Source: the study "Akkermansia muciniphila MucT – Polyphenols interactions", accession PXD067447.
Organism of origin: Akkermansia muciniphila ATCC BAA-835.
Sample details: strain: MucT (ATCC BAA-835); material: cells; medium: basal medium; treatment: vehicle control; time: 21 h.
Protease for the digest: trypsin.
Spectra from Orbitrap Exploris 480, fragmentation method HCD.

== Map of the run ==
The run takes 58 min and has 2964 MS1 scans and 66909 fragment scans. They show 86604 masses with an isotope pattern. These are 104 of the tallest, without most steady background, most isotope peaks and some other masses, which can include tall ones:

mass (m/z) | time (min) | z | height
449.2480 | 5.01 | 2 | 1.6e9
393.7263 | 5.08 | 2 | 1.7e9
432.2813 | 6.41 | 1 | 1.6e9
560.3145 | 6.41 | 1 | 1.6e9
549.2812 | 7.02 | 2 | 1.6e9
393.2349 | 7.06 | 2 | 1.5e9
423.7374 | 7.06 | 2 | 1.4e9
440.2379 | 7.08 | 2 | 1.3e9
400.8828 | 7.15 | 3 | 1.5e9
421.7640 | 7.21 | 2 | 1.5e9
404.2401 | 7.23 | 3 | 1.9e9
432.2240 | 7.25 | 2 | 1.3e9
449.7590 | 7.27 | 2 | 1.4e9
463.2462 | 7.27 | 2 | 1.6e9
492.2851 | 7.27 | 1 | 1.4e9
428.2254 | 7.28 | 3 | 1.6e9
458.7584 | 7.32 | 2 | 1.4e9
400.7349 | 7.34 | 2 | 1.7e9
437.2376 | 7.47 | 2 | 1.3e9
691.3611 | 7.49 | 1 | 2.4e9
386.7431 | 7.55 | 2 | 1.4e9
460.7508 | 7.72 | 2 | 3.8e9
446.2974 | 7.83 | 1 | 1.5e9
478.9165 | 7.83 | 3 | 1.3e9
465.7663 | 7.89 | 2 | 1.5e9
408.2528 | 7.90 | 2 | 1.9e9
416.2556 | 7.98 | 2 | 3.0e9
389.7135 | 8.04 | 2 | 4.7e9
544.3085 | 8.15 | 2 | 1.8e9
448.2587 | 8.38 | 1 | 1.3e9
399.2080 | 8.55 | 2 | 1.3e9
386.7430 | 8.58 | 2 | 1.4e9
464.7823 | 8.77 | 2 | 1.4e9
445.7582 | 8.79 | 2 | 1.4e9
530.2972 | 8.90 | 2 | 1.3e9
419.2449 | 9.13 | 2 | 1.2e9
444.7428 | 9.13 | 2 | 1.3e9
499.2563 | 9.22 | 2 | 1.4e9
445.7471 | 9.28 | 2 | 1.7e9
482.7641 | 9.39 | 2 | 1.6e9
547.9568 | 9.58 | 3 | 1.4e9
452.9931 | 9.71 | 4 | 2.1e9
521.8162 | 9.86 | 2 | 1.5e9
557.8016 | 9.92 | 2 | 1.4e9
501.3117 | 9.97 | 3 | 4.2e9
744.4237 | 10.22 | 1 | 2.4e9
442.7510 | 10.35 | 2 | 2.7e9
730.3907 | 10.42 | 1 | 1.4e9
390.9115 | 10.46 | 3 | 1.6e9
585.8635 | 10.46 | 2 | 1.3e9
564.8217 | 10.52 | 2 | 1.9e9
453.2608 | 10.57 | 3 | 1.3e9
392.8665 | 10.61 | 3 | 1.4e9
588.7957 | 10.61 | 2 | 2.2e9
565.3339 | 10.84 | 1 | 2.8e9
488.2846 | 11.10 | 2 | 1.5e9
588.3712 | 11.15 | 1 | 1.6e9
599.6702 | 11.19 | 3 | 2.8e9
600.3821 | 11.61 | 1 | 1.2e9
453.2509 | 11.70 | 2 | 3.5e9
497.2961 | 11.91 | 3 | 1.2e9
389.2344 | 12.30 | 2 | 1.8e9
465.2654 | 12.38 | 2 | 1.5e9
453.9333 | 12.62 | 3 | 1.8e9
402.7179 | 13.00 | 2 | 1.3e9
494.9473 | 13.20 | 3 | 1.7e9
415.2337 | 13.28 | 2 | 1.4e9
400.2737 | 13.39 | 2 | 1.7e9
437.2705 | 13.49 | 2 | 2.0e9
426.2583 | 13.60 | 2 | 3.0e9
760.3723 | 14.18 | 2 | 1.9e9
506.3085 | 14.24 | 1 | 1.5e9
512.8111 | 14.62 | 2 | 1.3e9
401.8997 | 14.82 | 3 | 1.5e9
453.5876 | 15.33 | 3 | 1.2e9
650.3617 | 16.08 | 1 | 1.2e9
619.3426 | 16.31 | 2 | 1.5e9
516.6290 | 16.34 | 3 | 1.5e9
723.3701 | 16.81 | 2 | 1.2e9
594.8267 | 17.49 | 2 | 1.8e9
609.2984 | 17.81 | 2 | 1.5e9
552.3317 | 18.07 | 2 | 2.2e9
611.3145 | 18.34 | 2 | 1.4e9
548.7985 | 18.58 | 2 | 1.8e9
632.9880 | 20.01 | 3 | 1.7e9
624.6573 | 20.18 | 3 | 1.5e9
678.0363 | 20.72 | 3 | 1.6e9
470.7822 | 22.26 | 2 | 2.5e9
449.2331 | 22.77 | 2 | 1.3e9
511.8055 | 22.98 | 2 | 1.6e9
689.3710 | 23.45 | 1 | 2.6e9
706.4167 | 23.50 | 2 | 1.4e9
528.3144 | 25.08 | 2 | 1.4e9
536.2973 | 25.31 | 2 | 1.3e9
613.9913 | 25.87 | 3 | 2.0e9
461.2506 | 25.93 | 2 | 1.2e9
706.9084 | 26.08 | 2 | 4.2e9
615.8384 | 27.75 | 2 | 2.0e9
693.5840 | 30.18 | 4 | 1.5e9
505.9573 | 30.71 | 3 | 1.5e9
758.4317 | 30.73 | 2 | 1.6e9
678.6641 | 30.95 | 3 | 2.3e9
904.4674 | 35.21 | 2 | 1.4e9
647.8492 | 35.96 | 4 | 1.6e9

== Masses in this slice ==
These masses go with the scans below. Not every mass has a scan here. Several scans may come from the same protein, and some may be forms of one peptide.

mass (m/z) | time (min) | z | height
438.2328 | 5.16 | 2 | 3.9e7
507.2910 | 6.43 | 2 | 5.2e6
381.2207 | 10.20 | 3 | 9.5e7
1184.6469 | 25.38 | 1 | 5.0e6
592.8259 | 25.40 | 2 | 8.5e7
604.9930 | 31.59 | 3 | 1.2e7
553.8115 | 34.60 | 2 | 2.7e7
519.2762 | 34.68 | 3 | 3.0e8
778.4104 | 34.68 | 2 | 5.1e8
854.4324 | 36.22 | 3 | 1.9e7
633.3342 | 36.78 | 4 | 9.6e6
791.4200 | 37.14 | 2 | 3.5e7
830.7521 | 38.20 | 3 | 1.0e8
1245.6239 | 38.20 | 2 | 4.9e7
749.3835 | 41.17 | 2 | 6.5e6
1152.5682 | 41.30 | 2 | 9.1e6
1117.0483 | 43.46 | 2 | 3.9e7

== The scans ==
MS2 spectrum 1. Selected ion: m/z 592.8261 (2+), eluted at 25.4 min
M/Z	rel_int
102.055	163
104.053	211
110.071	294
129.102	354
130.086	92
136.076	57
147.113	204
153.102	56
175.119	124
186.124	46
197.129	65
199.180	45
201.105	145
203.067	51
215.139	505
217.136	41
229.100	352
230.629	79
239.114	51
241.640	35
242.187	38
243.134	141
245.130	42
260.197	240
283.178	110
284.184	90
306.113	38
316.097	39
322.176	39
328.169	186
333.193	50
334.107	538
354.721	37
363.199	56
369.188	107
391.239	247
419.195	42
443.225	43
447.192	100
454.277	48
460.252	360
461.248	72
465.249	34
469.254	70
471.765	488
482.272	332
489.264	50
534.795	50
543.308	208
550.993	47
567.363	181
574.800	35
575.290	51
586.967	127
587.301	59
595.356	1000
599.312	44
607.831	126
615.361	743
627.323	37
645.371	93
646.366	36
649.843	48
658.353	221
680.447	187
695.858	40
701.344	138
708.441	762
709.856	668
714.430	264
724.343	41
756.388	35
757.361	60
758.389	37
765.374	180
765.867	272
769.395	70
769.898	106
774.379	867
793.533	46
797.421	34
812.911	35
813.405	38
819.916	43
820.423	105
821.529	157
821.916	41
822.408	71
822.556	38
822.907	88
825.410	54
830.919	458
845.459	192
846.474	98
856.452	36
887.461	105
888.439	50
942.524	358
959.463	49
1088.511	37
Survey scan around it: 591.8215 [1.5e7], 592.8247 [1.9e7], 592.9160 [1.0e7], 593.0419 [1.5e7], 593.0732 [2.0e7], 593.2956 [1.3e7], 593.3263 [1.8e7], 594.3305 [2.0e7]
Candidate: EIPMVPGKWK, 90%
Peak identities:
147.113 y1
333.193 y2
615.361 y5
714.430 y6
942.524 y8
471.765 y8²⁺
243.134 b2
129.102 y1-H2O
130.086 y1-NH3
322.176 b3-H2O
102.055 a1
215.139 a2
283.178 int. PGK
328.169 int. PMV
469.254 int. PGKW
104.053 Imm-M

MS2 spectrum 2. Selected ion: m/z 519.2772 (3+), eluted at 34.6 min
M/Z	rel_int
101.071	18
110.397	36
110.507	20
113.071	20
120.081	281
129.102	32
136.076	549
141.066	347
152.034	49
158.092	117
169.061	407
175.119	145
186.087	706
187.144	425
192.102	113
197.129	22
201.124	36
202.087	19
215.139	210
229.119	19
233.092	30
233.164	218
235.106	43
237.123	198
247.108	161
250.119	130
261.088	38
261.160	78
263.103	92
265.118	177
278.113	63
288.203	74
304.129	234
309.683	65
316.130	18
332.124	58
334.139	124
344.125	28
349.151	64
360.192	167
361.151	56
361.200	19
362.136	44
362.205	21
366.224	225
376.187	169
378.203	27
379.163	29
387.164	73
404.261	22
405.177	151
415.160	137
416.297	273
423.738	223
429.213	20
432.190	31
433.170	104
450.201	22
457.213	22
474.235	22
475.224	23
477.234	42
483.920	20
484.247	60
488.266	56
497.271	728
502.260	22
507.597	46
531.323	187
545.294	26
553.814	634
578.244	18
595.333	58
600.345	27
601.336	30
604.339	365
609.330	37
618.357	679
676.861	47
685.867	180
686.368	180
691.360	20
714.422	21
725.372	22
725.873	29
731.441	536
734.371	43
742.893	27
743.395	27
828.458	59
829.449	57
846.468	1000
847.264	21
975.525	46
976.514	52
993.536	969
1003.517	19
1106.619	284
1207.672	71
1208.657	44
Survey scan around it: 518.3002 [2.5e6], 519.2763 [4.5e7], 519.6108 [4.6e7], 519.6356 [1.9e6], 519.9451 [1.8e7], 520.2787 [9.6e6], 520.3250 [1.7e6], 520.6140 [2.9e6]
Candidate: ANYTLFDLSDKLR, 99%
Peak identities:
175.119 y1
288.203 y2
416.297 y3
531.323 y4
618.357 y5
309.683 y5²⁺
731.441 y6
366.224 y6²⁺
846.468 y7
423.738 y7²⁺
993.536 y8
497.271 y8²⁺
1106.619 y9
553.814 y9²⁺
1207.672 y10
604.339 y10²⁺
685.867 y11²⁺
742.893 y12²⁺
186.087 b2
349.151 b3
450.201 b4
600.345 y5-H2O
601.336 y5-NH3
828.458 y7-H2O
975.525 y8-H2O
976.514 y8-NH3
488.266 y8-H2O²⁺
595.333 y10-H2O²⁺
676.861 y11-H2O²⁺
734.371 y12-NH3²⁺
169.061 b2-NH3
332.124 b3-NH3
432.190 b4-H2O
433.170 b4-NH3
158.092 a2
187.144 int. TL-CO
197.129 int. TL-H2O
201.124 int. LS
215.139 int. TL
229.119 int. DL
233.164 int. LF-CO
235.106 int. FD-CO
237.123 int. YT-CO
247.108 int. YT-H2O
250.119 int. NY-CO
261.160 int. LF
263.103 int. FD
265.118 int. YT
278.113 int. NY
360.192 int. YTL-H2O
361.151 int. NYT-H2O
362.205 int. TLF
376.187 int. LFD
378.203 int. YTL
379.163 int. NYT
477.234 int. TLFD
120.081 Imm-F
136.076 Imm-Y
686.368 y11²⁺ isotope
743.395 y12²⁺ isotope

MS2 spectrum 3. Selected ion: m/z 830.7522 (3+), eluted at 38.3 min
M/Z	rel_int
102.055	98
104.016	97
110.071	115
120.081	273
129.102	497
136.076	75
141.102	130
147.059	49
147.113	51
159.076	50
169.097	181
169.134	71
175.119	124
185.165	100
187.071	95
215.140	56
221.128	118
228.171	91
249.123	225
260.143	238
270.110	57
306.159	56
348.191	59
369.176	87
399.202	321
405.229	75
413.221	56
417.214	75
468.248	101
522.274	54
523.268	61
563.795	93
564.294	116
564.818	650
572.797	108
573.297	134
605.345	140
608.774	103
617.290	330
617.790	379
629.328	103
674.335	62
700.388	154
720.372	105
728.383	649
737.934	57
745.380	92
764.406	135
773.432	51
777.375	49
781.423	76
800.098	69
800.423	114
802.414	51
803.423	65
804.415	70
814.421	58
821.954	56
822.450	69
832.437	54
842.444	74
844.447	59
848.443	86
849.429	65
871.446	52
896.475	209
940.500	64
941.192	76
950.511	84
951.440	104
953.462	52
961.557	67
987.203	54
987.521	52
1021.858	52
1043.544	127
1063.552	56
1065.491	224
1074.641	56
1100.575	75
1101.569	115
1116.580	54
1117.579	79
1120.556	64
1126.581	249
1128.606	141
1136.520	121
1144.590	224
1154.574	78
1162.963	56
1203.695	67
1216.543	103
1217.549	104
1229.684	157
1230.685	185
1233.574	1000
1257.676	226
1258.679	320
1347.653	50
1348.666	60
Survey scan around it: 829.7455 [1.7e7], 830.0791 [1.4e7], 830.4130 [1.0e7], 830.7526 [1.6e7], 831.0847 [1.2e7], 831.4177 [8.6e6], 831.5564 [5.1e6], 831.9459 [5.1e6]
Candidate: TRGWQVPAFTLPANCQDTVVMR, 99%
Peak identities:
175.119 y1
306.159 y2
405.229 y3
605.345 y5
720.372 y6
951.440 y8
1065.491 y9
1136.520 y10
1233.574 y11
617.290 y11²⁺
728.383 b6
413.221 b7²⁺
896.475 b8
1043.544 b9
522.274 b9²⁺
1144.590 b10
572.797 b10²⁺
1257.676 b11
1216.543 y11-NH3
608.774 y11-NH3²⁺
1126.581 b10-H2O
563.795 b10-H2O²⁺
700.388 a6
1229.684 a11
417.214 int. PAFT
120.081 Imm-F
564.294 b10-H2O²⁺ isotope
573.297 b10²⁺ isotope
617.790 y11²⁺ isotope
1217.549 y11-NH3 isotope
1230.685 a11 isotope
1258.679 b11 isotope

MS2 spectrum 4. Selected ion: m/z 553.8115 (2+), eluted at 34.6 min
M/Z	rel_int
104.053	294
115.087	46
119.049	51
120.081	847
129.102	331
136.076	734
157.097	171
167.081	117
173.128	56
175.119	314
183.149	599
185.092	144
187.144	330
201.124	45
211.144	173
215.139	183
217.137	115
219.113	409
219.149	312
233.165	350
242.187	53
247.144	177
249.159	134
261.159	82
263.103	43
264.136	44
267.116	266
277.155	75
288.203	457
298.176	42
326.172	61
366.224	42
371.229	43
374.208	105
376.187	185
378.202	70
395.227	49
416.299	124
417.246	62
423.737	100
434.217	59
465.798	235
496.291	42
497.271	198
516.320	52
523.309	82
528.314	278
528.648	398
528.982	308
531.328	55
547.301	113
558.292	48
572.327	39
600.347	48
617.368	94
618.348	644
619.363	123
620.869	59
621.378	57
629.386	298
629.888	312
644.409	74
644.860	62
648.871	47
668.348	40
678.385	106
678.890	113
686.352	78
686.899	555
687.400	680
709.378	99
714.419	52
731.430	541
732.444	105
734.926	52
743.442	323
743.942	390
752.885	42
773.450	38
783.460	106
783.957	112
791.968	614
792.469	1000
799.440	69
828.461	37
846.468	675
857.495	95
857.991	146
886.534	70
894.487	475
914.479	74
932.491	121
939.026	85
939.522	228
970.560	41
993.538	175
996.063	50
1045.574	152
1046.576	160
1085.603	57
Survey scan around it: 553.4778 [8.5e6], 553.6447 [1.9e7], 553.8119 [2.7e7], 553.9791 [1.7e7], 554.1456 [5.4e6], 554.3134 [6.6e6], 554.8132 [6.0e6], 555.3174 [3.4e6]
Against scan 2, this peptide measures about 449.20 Da lighter. The peaks in common include that scan's y2, y3, y4, y6²⁺, y7, y7²⁺, y8 and y8²⁺.
Candidate: LFDLSDKLR, 99%
Peak identities:
175.119 y1
288.203 y2
416.299 y3
531.328 y4
366.224 y6²⁺
846.468 y7
423.737 y7²⁺
993.538 y8
497.271 y8²⁺
261.159 b2
376.187 b3
600.347 y5-H2O
714.419 y6-NH3
828.461 y7-H2O
558.292 b5-H2O
233.165 a2
120.081 Imm-F

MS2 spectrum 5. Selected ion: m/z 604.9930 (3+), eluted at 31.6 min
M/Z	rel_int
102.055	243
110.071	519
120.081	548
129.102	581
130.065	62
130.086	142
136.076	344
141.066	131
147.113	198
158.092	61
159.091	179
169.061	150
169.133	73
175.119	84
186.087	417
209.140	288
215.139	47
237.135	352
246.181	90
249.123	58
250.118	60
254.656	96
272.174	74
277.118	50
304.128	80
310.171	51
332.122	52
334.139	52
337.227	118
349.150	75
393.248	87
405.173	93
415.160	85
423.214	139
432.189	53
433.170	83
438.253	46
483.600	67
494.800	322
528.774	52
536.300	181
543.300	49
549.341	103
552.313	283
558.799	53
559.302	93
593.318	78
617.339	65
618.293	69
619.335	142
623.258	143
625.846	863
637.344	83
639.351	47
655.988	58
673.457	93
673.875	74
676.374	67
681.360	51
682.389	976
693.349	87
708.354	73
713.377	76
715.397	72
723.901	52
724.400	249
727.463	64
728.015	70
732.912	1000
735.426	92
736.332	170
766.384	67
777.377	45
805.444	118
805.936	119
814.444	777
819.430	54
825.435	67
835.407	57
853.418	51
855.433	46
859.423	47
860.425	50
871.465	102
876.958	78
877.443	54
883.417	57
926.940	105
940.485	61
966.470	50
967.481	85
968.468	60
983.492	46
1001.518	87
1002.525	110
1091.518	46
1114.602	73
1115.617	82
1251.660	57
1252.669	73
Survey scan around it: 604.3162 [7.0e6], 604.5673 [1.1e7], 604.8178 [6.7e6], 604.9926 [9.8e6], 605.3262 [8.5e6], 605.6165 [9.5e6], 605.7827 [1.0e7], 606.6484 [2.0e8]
Against scan 2, this peptide measures about 257.15 Da heavier. The peaks in common include scan 2's b2, b3 and y1. Moved by the same mass, divided by the ion's charge: that scan's y5²⁺ to 438.253 (y7²⁺ here), y6²⁺ to 494.800 (y8²⁺ here), y7²⁺ to 552.313 (y9²⁺ here), y8²⁺ to 625.846 (y10²⁺ here), y9²⁺ to 682.389 (y11²⁺ here).
Candidate: ANYTLFDLSDKLRTR, 99%
Peak identities:
175.119 y1
337.227 y5²⁺
438.253 y7²⁺
494.800 y8²⁺
552.313 y9²⁺
625.846 y10²⁺
682.389 y11²⁺
732.912 y12²⁺
814.444 y13²⁺
543.300 y13³⁺
871.465 y14²⁺
186.087 b2
349.150 b3
617.339 y10-NH3²⁺
673.875 y11-NH3²⁺
723.901 y12-H2O²⁺
724.400 y12-NH3²⁺
805.444 y13-H2O²⁺
805.936 y13-NH3²⁺
169.061 b2-NH3
332.122 b3-NH3
432.189 b4-H2O
433.170 b4-NH3
158.092 a2
215.139 int. TL
120.081 Imm-F
136.076 Imm-Y
Further peaks fit a co-eluting peptide: HVWLTESNPVHIEHWGVFVK (4+), giving y1 147.113, b2 237.135, y2 246.181, y3 393.248, b3 423.214, b4 536.300, y5 549.341, b5 637.344, b6 766.384, b7 853.418, y8 1001.518, y9 1114.602, y10 1251.660

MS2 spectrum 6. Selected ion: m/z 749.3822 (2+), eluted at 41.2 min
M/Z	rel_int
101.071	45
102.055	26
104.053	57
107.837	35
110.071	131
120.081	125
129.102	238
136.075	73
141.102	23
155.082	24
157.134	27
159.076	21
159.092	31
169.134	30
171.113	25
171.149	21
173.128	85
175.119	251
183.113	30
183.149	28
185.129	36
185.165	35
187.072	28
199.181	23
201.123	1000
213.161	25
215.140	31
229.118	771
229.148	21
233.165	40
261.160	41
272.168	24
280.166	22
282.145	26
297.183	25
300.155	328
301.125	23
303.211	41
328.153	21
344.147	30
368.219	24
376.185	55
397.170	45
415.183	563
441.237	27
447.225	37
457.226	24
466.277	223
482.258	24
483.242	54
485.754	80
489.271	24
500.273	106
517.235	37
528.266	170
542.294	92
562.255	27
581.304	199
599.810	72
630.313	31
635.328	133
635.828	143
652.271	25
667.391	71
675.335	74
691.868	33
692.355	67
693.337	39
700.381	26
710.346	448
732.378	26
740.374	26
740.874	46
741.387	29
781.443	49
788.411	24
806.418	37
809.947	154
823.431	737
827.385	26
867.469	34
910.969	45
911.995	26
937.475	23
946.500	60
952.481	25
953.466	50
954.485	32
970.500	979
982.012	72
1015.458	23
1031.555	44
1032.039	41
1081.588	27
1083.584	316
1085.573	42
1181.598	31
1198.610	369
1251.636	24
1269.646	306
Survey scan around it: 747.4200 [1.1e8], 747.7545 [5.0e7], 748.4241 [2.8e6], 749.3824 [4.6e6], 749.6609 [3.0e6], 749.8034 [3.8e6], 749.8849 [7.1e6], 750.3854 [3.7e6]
Candidate: DLADLFLEDYKR, 99%
Peak identities:
175.119 y1
303.211 y2
466.277 y3
581.304 y4
710.346 y5
823.431 y6
970.500 y7
485.754 y7²⁺
1083.584 y8
542.294 y8²⁺
1198.610 y9
599.810 y9²⁺
1269.646 y10
635.328 y10²⁺
691.868 y11²⁺
229.118 b2
300.155 b3
415.183 b4
528.266 b5
675.335 b6
788.411 b7
952.481 y7-H2O
953.466 y7-NH3
1251.636 y10-H2O
282.145 b3-H2O
397.170 b4-H2O
201.123 a2
500.273 a5
740.374 p-H2O²⁺
740.874 p-NH3²⁺
157.134 int. LA-CO
159.076 int. AD-CO
185.129 int. LA
187.072 int. AD
233.165 int. LF-CO
261.160 int. LF
376.185 int. DLF
447.225 int. ADLF
489.271 int. DLFL
102.055 Imm-E
120.081 Imm-F
136.075 Imm-Y
635.828 y10²⁺ isotope

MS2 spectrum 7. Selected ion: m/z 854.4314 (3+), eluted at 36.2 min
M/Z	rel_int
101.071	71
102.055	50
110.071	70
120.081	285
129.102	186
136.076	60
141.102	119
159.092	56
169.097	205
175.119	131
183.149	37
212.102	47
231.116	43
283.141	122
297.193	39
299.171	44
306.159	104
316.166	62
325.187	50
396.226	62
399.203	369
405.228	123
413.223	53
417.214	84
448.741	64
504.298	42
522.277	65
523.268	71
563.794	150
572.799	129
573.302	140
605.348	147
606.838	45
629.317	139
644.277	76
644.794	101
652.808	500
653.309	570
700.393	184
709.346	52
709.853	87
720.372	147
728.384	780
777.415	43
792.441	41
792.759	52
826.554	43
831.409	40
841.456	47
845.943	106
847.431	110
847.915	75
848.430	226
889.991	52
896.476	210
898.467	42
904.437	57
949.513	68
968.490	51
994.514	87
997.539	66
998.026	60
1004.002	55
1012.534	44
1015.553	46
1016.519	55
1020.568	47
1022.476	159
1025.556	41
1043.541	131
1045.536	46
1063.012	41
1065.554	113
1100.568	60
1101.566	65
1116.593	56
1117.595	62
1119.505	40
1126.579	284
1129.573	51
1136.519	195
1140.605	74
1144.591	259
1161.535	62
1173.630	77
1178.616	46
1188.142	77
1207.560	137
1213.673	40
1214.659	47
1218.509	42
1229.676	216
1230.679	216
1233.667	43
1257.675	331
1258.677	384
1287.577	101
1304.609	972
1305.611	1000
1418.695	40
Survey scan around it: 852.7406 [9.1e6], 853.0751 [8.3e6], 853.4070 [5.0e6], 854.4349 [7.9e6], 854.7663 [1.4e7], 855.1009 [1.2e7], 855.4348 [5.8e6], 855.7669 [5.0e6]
Compared with scan 3, the neutral mass is about 71.04 Da heavier. The peaks in common include that scan's b10, b10²⁺, b11, y1, y2, y3, y5 and y6. Moved by the same mass, divided by the ion's charge: scan 3's y8 to 1022.476, y9 to 1136.519, y10 to 1207.560, y11 to 1304.609, y11²⁺ to 652.808.
Candidate: TRGWQVPAFTLPANC(+71.04)QDTVVMR, 75%
Peak identities:
175.119 y1
306.159 y2
405.228 y3
504.298 y4
605.348 y5
720.372 y6
848.430 y7
1022.476 y8
1136.519 y9
1207.560 y10
1304.609 y11
652.808 y11²⁺
709.346 y12²⁺
629.317 b5
728.384 b6
413.223 b7²⁺
896.476 b8
448.741 b8²⁺
1043.541 b9
522.277 b9²⁺
1144.591 b10
572.799 b10²⁺
1257.675 b11
831.409 y7-NH3
1287.577 y11-NH3
1126.579 b10-H2O
563.794 b10-H2O²⁺
700.393 a6
1015.553 a9
1116.593 a10
1229.676 a11
141.102 int. PA-CO
169.097 int. PA
231.116 int. VM
283.141 int. PAN
316.166 int. PAF
325.187 int. QVP
396.226 int. QVPA
417.214 int. PAFT
101.071 Imm-Q
120.081 Imm-F
159.092 Imm-W
573.302 b10²⁺ isotope
653.309 y11²⁺ isotope
709.853 y12²⁺ isotope
1117.595 a10 isotope
1230.679 a11 isotope
1258.677 b11 isotope
1305.611 y11 isotope

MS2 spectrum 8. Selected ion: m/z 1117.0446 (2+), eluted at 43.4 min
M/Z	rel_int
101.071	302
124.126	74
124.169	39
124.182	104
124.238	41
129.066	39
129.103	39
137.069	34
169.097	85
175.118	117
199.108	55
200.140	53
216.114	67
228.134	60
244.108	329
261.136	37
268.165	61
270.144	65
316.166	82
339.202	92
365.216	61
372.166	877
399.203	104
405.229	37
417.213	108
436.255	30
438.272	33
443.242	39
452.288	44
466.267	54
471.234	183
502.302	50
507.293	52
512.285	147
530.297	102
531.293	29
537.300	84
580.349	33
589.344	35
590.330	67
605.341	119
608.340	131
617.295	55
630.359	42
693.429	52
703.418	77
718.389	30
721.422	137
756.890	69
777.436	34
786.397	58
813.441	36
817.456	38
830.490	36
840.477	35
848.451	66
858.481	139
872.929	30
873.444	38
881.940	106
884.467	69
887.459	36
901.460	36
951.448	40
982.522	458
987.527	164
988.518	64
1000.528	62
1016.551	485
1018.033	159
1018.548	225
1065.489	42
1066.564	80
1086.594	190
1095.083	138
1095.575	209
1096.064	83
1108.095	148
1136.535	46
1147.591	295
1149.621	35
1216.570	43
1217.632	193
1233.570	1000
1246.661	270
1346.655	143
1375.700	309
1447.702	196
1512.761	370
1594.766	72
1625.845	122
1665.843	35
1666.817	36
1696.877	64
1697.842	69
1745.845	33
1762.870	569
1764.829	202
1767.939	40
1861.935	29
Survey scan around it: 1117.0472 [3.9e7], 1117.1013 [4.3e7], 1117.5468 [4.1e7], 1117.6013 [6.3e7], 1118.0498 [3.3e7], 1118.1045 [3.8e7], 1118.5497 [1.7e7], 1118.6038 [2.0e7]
Compared with scan 3, the neutral mass is about 257.16 Da lighter. The peaks in common include scan 3's y1, y3, y5, y8, y9, y10, y11 and y11²⁺. Shifted by that mass: that scan's b6 to 471.234 (b4 here), b9 to 786.397 (b7 here), b11 to 1000.528 (b9 here).
Candidate: GWQVPAFTLPANCQDTVVMR, 99%
Peak identities:
175.118 y1
405.229 y3
605.341 y5
951.448 y8
1065.489 y9
1136.535 y10
1233.570 y11
617.295 y11²⁺
1346.655 y12
1447.702 y13
1594.766 y14
1762.870 y16
881.940 y16²⁺
1861.935 y17
244.108 b2
372.166 b3
471.234 b4
786.397 b7
1000.528 b9
1745.845 y16-NH3
872.929 y16-H2O²⁺
982.522 b9-H2O
216.114 a2
443.242 a4
268.165 int. VPA
316.166 int. PAF
417.213 int. PAFT
530.297 int. PAFTL
101.071 Imm-Q
Further peaks fit a co-eluting peptide: TPAPVAALHEVMPAAFNELVR (2+), giving b2 199.108, b3 270.144, b5 466.267, b7 608.340, y5 630.359, b8 721.422, b9 858.481, b10 987.527, y9 1016.551, b11 1086.594, y10 1147.591, b12 1217.632, y11 1246.661, y12 1375.700, y13 1512.761, y14 1625.845

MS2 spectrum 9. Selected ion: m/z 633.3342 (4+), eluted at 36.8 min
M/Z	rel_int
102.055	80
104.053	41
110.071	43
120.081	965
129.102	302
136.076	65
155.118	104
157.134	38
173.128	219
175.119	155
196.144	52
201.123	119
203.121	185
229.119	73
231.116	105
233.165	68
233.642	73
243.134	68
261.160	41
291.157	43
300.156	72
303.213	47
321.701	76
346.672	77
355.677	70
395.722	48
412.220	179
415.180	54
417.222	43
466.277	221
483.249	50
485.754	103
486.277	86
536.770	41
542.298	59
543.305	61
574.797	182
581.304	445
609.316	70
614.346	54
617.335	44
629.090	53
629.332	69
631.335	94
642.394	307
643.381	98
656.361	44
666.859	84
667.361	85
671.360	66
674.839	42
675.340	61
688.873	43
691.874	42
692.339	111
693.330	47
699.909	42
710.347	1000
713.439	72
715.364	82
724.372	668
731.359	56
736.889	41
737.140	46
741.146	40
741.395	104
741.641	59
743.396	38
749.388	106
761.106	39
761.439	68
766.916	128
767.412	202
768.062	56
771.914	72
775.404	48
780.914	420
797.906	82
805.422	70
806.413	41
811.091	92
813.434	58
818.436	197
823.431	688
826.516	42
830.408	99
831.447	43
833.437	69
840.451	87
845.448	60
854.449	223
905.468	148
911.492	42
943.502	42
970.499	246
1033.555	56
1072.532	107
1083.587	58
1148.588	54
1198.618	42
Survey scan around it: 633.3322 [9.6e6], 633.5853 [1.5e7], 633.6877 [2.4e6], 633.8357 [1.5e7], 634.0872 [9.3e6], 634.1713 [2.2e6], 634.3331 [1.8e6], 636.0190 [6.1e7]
Against scan 6, the neutral mass is about 1032.56 Da heavier. Shared peaks include that scan's y5, y6, y7, y7²⁺, y8, y8²⁺, y9 and y11²⁺.
Candidate: VMVRQGFSKDLADLFLEDYKR, 99%
Peak identities:
175.119 y1
303.213 y2
466.277 y3
233.642 y3²⁺
581.304 y4
291.157 y4²⁺
710.347 y5
355.677 y5²⁺
823.431 y6
412.220 y6²⁺
970.499 y7
485.754 y7²⁺
1083.587 y8
542.298 y8²⁺
1198.618 y9
691.874 y11²⁺
749.388 y12²⁺
813.434 y13²⁺
767.412 y19³⁺
811.091 y20³⁺
231.116 b2
614.346 b5
671.360 b6
818.436 b7
905.468 b8
1033.555 b9
1148.588 b10
574.797 b10²⁺
631.335 b11²⁺
666.859 b12²⁺
724.372 b13²⁺
483.249 b13³⁺
780.914 b14²⁺
854.449 b15²⁺
692.339 y5-H2O
693.330 y5-NH3
346.672 y5-H2O²⁺
805.422 y6-H2O
806.413 y6-NH3
715.364 b13-H2O²⁺
771.914 b14-H2O²⁺
845.448 b15-H2O²⁺
203.121 a2
201.123 int. DL-CO
229.119 int. DL
233.165 int. LF-CO
243.134 int. LE
261.160 int. LF
300.156 int. DLA
415.180 int. DLAD
102.055 Imm-E
104.053 Imm-M
120.081 Imm-F
136.076 Imm-Y
667.361 b12²⁺ isotope

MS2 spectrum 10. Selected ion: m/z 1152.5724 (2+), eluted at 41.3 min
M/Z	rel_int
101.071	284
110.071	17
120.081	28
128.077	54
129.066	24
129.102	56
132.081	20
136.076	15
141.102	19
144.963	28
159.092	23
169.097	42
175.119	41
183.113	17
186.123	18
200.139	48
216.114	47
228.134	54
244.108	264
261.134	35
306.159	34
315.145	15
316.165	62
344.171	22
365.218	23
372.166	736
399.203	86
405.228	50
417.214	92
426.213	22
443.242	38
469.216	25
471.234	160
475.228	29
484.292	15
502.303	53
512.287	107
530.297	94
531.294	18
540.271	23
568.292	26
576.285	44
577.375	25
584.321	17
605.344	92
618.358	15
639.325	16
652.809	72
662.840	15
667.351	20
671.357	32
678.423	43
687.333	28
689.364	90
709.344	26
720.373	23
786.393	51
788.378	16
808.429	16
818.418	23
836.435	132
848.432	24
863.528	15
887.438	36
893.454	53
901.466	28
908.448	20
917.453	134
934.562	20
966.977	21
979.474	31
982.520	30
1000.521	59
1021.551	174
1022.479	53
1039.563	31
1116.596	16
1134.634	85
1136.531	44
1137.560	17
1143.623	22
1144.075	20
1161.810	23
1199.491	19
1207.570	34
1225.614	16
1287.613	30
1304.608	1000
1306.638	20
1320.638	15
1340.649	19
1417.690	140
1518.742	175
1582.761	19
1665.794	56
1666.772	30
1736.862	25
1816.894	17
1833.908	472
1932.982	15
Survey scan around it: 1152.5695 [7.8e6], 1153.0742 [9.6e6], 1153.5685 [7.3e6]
Relative to scan 8, this peptide measures about 71.06 Da heavier. The peaks in common include scan 8's b2, b3, b4, b7, b9, y1, y3 and y5. Shifted by that mass, divided by the ion's charge: scan 8's y9 to 1136.531, y10 to 1207.570, y11 to 1304.608, y11²⁺ to 652.809, y12 to 1417.690.
Candidate: GWQVPAFTLPANC(+71.04)QDTVVMR, 90%
Peak identities:
175.119 y1
306.159 y2
405.228 y3
605.344 y5
720.373 y6
848.432 y7
1022.479 y8
1136.531 y9
1207.570 y10
1304.608 y11
652.809 y11²⁺
1417.690 y12
709.344 y12²⁺
1518.742 y13
1665.794 y14
1736.862 y15
1833.908 y16
917.453 y16²⁺
1932.982 y17
966.977 y17²⁺
244.108 b2
372.166 b3
471.234 b4
568.292 b5
639.325 b6
786.393 b7
887.438 b8
1000.521 b9
1816.894 y16-NH3
908.448 y16-H2O²⁺
982.520 b9-H2O
216.114 a2
344.171 a3
443.242 a4
141.102 int. PA-CO
169.097 int. PA
200.139 int. QV-CO
228.134 int. QV
315.145 int. WQ
316.165 int. PAF
417.214 int. PAFT
530.297 int. PAFTL
101.071 Imm-Q
120.081 Imm-F
159.092 Imm-W

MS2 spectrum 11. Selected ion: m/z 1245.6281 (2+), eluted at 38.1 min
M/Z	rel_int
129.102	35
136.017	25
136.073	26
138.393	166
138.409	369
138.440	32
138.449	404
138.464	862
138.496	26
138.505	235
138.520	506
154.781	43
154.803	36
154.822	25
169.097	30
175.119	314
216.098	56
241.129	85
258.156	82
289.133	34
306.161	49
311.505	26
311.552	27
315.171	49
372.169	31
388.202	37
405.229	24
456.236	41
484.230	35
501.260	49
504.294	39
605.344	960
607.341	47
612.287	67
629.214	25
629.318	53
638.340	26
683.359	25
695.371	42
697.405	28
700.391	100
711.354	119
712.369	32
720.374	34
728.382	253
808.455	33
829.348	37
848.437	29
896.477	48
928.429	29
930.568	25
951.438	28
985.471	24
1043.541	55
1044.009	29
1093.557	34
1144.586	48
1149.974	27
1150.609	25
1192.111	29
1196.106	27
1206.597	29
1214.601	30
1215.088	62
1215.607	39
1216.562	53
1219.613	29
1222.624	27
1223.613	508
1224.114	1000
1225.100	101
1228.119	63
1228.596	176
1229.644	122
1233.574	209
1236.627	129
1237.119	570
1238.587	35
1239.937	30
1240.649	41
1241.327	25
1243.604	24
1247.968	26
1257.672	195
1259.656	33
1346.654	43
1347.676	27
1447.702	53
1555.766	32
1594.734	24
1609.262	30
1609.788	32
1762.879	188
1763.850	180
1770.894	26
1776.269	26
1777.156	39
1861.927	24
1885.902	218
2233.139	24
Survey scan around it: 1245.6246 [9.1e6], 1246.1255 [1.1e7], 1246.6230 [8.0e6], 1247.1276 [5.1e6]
The same neutral mass as scan 3, at another charge and at about the same time. The peaks in common include scan 3's b11, y1, y2, y3, y5, y6, y8 and y11.
Candidate: TRGWQVPAFTLPANCQDTVVMR, 99%
Peak identities:
175.119 y1
306.161 y2
405.229 y3
504.294 y4
605.344 y5
720.374 y6
848.437 y7
951.438 y8
1233.574 y11
1346.654 y12
1447.702 y13
1762.879 y16
1861.927 y17
258.156 b2
315.171 b3
501.260 b4
629.318 b5
728.382 b6
896.477 b8
1043.541 b9
1144.586 b10
1257.672 b11
1770.894 b16
1885.902 b17
289.133 y2-NH3
388.202 y3-NH3
1216.562 y11-NH3
241.129 b2-NH3
484.230 b4-NH3
612.287 b5-NH3
711.354 b6-NH3
1240.649 b11-NH3
985.471 b18-NH3²⁺
700.391 a6
1236.627 p-H2O²⁺
1237.119 p-NH3²⁺
169.097 int. PA
372.169 int. GWQ

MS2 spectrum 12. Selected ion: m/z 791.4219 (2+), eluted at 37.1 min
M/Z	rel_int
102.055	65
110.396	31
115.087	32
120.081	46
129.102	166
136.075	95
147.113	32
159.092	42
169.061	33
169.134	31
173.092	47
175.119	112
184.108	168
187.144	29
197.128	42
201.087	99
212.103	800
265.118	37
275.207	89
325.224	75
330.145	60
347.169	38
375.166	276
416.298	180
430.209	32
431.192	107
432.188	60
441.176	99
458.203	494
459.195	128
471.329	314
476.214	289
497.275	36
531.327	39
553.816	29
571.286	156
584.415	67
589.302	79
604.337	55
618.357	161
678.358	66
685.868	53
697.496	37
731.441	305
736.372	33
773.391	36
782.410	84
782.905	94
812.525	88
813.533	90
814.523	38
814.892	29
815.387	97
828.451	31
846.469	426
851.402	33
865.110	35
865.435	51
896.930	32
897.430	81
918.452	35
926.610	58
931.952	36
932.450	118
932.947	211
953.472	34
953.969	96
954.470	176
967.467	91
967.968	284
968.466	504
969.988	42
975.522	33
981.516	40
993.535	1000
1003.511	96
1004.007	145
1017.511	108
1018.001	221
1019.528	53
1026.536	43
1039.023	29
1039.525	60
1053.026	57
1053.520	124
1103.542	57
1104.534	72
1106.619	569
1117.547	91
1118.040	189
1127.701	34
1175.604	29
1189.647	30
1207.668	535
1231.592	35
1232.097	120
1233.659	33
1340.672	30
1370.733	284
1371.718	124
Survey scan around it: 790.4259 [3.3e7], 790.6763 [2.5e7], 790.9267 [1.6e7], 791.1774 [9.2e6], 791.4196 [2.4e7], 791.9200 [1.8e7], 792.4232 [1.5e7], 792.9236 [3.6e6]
Relative to scan 2, this peptide measures about 26.02 Da heavier. Recurring here: scan 2's y7, y8, y8²⁺, y9, y9²⁺, y10, y10²⁺ and y11²⁺. Shifted by that mass: that scan's b2 to 212.103, b3 to 375.166, b4 to 476.214.
Candidate: (+26.02)-ANYTLFDLSDKLR, 85%
Peak identities:
175.119 y1
416.298 y3
531.327 y4
618.357 y5
731.441 y6
846.469 y7
993.535 y8
497.275 y8²⁺
1106.619 y9
553.816 y9²⁺
1207.668 y10
604.337 y10²⁺
1370.733 y11
685.868 y11²⁺
212.103 b2
375.166 b3
476.214 b4
589.302 b5
736.372 b6
828.451 y7-H2O
975.522 y8-H2O
1189.647 y10-H2O
458.203 b4-H2O
571.286 b5-H2O
184.108 a2
347.169 a3
782.410 p-H2O²⁺
782.905 p-NH3²⁺
265.118 int. YT
120.081 Imm-F
136.075 Imm-Y

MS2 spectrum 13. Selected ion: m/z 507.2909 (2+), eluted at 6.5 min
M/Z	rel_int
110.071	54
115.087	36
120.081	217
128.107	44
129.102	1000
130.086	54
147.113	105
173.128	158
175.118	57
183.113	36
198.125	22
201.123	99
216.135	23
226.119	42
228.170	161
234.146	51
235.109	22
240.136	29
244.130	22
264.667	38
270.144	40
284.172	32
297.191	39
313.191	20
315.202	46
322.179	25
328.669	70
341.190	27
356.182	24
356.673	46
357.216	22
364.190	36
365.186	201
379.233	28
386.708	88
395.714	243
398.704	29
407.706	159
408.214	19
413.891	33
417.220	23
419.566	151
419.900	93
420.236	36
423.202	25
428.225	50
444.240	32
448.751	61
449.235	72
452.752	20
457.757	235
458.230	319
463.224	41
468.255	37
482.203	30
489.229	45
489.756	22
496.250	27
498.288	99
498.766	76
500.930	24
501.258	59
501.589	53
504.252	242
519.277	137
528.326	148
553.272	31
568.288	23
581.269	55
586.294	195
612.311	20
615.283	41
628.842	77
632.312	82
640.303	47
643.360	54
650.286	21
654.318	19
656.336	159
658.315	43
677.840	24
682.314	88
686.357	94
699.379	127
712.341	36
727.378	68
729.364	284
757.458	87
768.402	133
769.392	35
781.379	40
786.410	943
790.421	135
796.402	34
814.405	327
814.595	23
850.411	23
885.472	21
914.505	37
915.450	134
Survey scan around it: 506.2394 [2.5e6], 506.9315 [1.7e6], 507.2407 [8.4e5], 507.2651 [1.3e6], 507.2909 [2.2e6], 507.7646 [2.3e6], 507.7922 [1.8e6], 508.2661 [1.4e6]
Candidate: VKSISASGHK, 99%
Peak identities:
147.113 y1
284.172 y2
341.190 y3
428.225 y4
586.294 y6
699.379 y7
786.410 y8
914.505 y9
457.757 y9²⁺
228.170 b2
315.202 b3
129.102 y1-H2O
130.086 y1-NH3
568.288 y6-H2O
768.402 y8-H2O
448.751 y9-H2O²⁺
297.191 b3-H2O
498.288 p-H2O²⁺
110.071 Imm-H
Further peaks fit a co-eluting peptide: VTSAHGEVSK (2+), giving b2 201.123, y2 234.146, b5 496.250, y5 519.277, b6 553.272, y6 656.336, b7 682.314, y7 727.378, b8 781.379, y8 814.405, y9 915.450

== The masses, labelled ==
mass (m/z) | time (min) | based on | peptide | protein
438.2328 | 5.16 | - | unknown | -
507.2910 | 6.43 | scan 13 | VKSISASGHK | Glutamate decarboxylase (B2UN99)
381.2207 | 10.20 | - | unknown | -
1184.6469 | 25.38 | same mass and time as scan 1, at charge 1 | EIPMVPGKWK | Glutamate decarboxylase (B2UN99)
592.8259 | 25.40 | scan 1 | EIPMVPGKWK | Glutamate decarboxylase (B2UN99)
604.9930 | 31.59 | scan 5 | ANYTLFDLSDKLRTR | Glutamate decarboxylase (B2UN99)
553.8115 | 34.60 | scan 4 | LFDLSDKLR | Glutamate decarboxylase (B2UN99)
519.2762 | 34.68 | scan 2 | ANYTLFDLSDKLR | Glutamate decarboxylase (B2UN99)
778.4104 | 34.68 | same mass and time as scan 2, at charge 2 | ANYTLFDLSDKLR | Glutamate decarboxylase (B2UN99)
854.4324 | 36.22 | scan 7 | TRGWQVPAFTLPANC(+71.04)QDTVVMR (uncertain) | Glutamate decarboxylase (B2UN99), if the peptide is right
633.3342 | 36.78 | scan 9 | VMVRQGFSKDLADLFLEDYKR | Glutamate decarboxylase (B2UN99)
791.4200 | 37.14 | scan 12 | (+26.02)-ANYTLFDLSDKLR | Glutamate decarboxylase (B2UN99)
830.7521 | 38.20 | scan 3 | TRGWQVPAFTLPANCQDTVVMR | Glutamate decarboxylase (B2UN99)
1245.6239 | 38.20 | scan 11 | TRGWQVPAFTLPANCQDTVVMR | Glutamate decarboxylase (B2UN99)
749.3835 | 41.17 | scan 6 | DLADLFLEDYKR | Glutamate decarboxylase (B2UN99)
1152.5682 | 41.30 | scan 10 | GWQVPAFTLPANC(+71.04)QDTVVMR | Glutamate decarboxylase (B2UN99)
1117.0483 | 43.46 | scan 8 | GWQVPAFTLPANCQDTVVMR | Glutamate decarboxylase (B2UN99)

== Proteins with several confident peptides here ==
- Scans 1, 2, 3, 4, 5, 6, 8, 9, 10, 11, 12 and 13: 9 peptides of Glutamate decarboxylase (Amuc_0372, B2UN99). These scans cover residues 177-186, 265-274 and 386-441 of its 466 residues. Scan 7 may belong here too.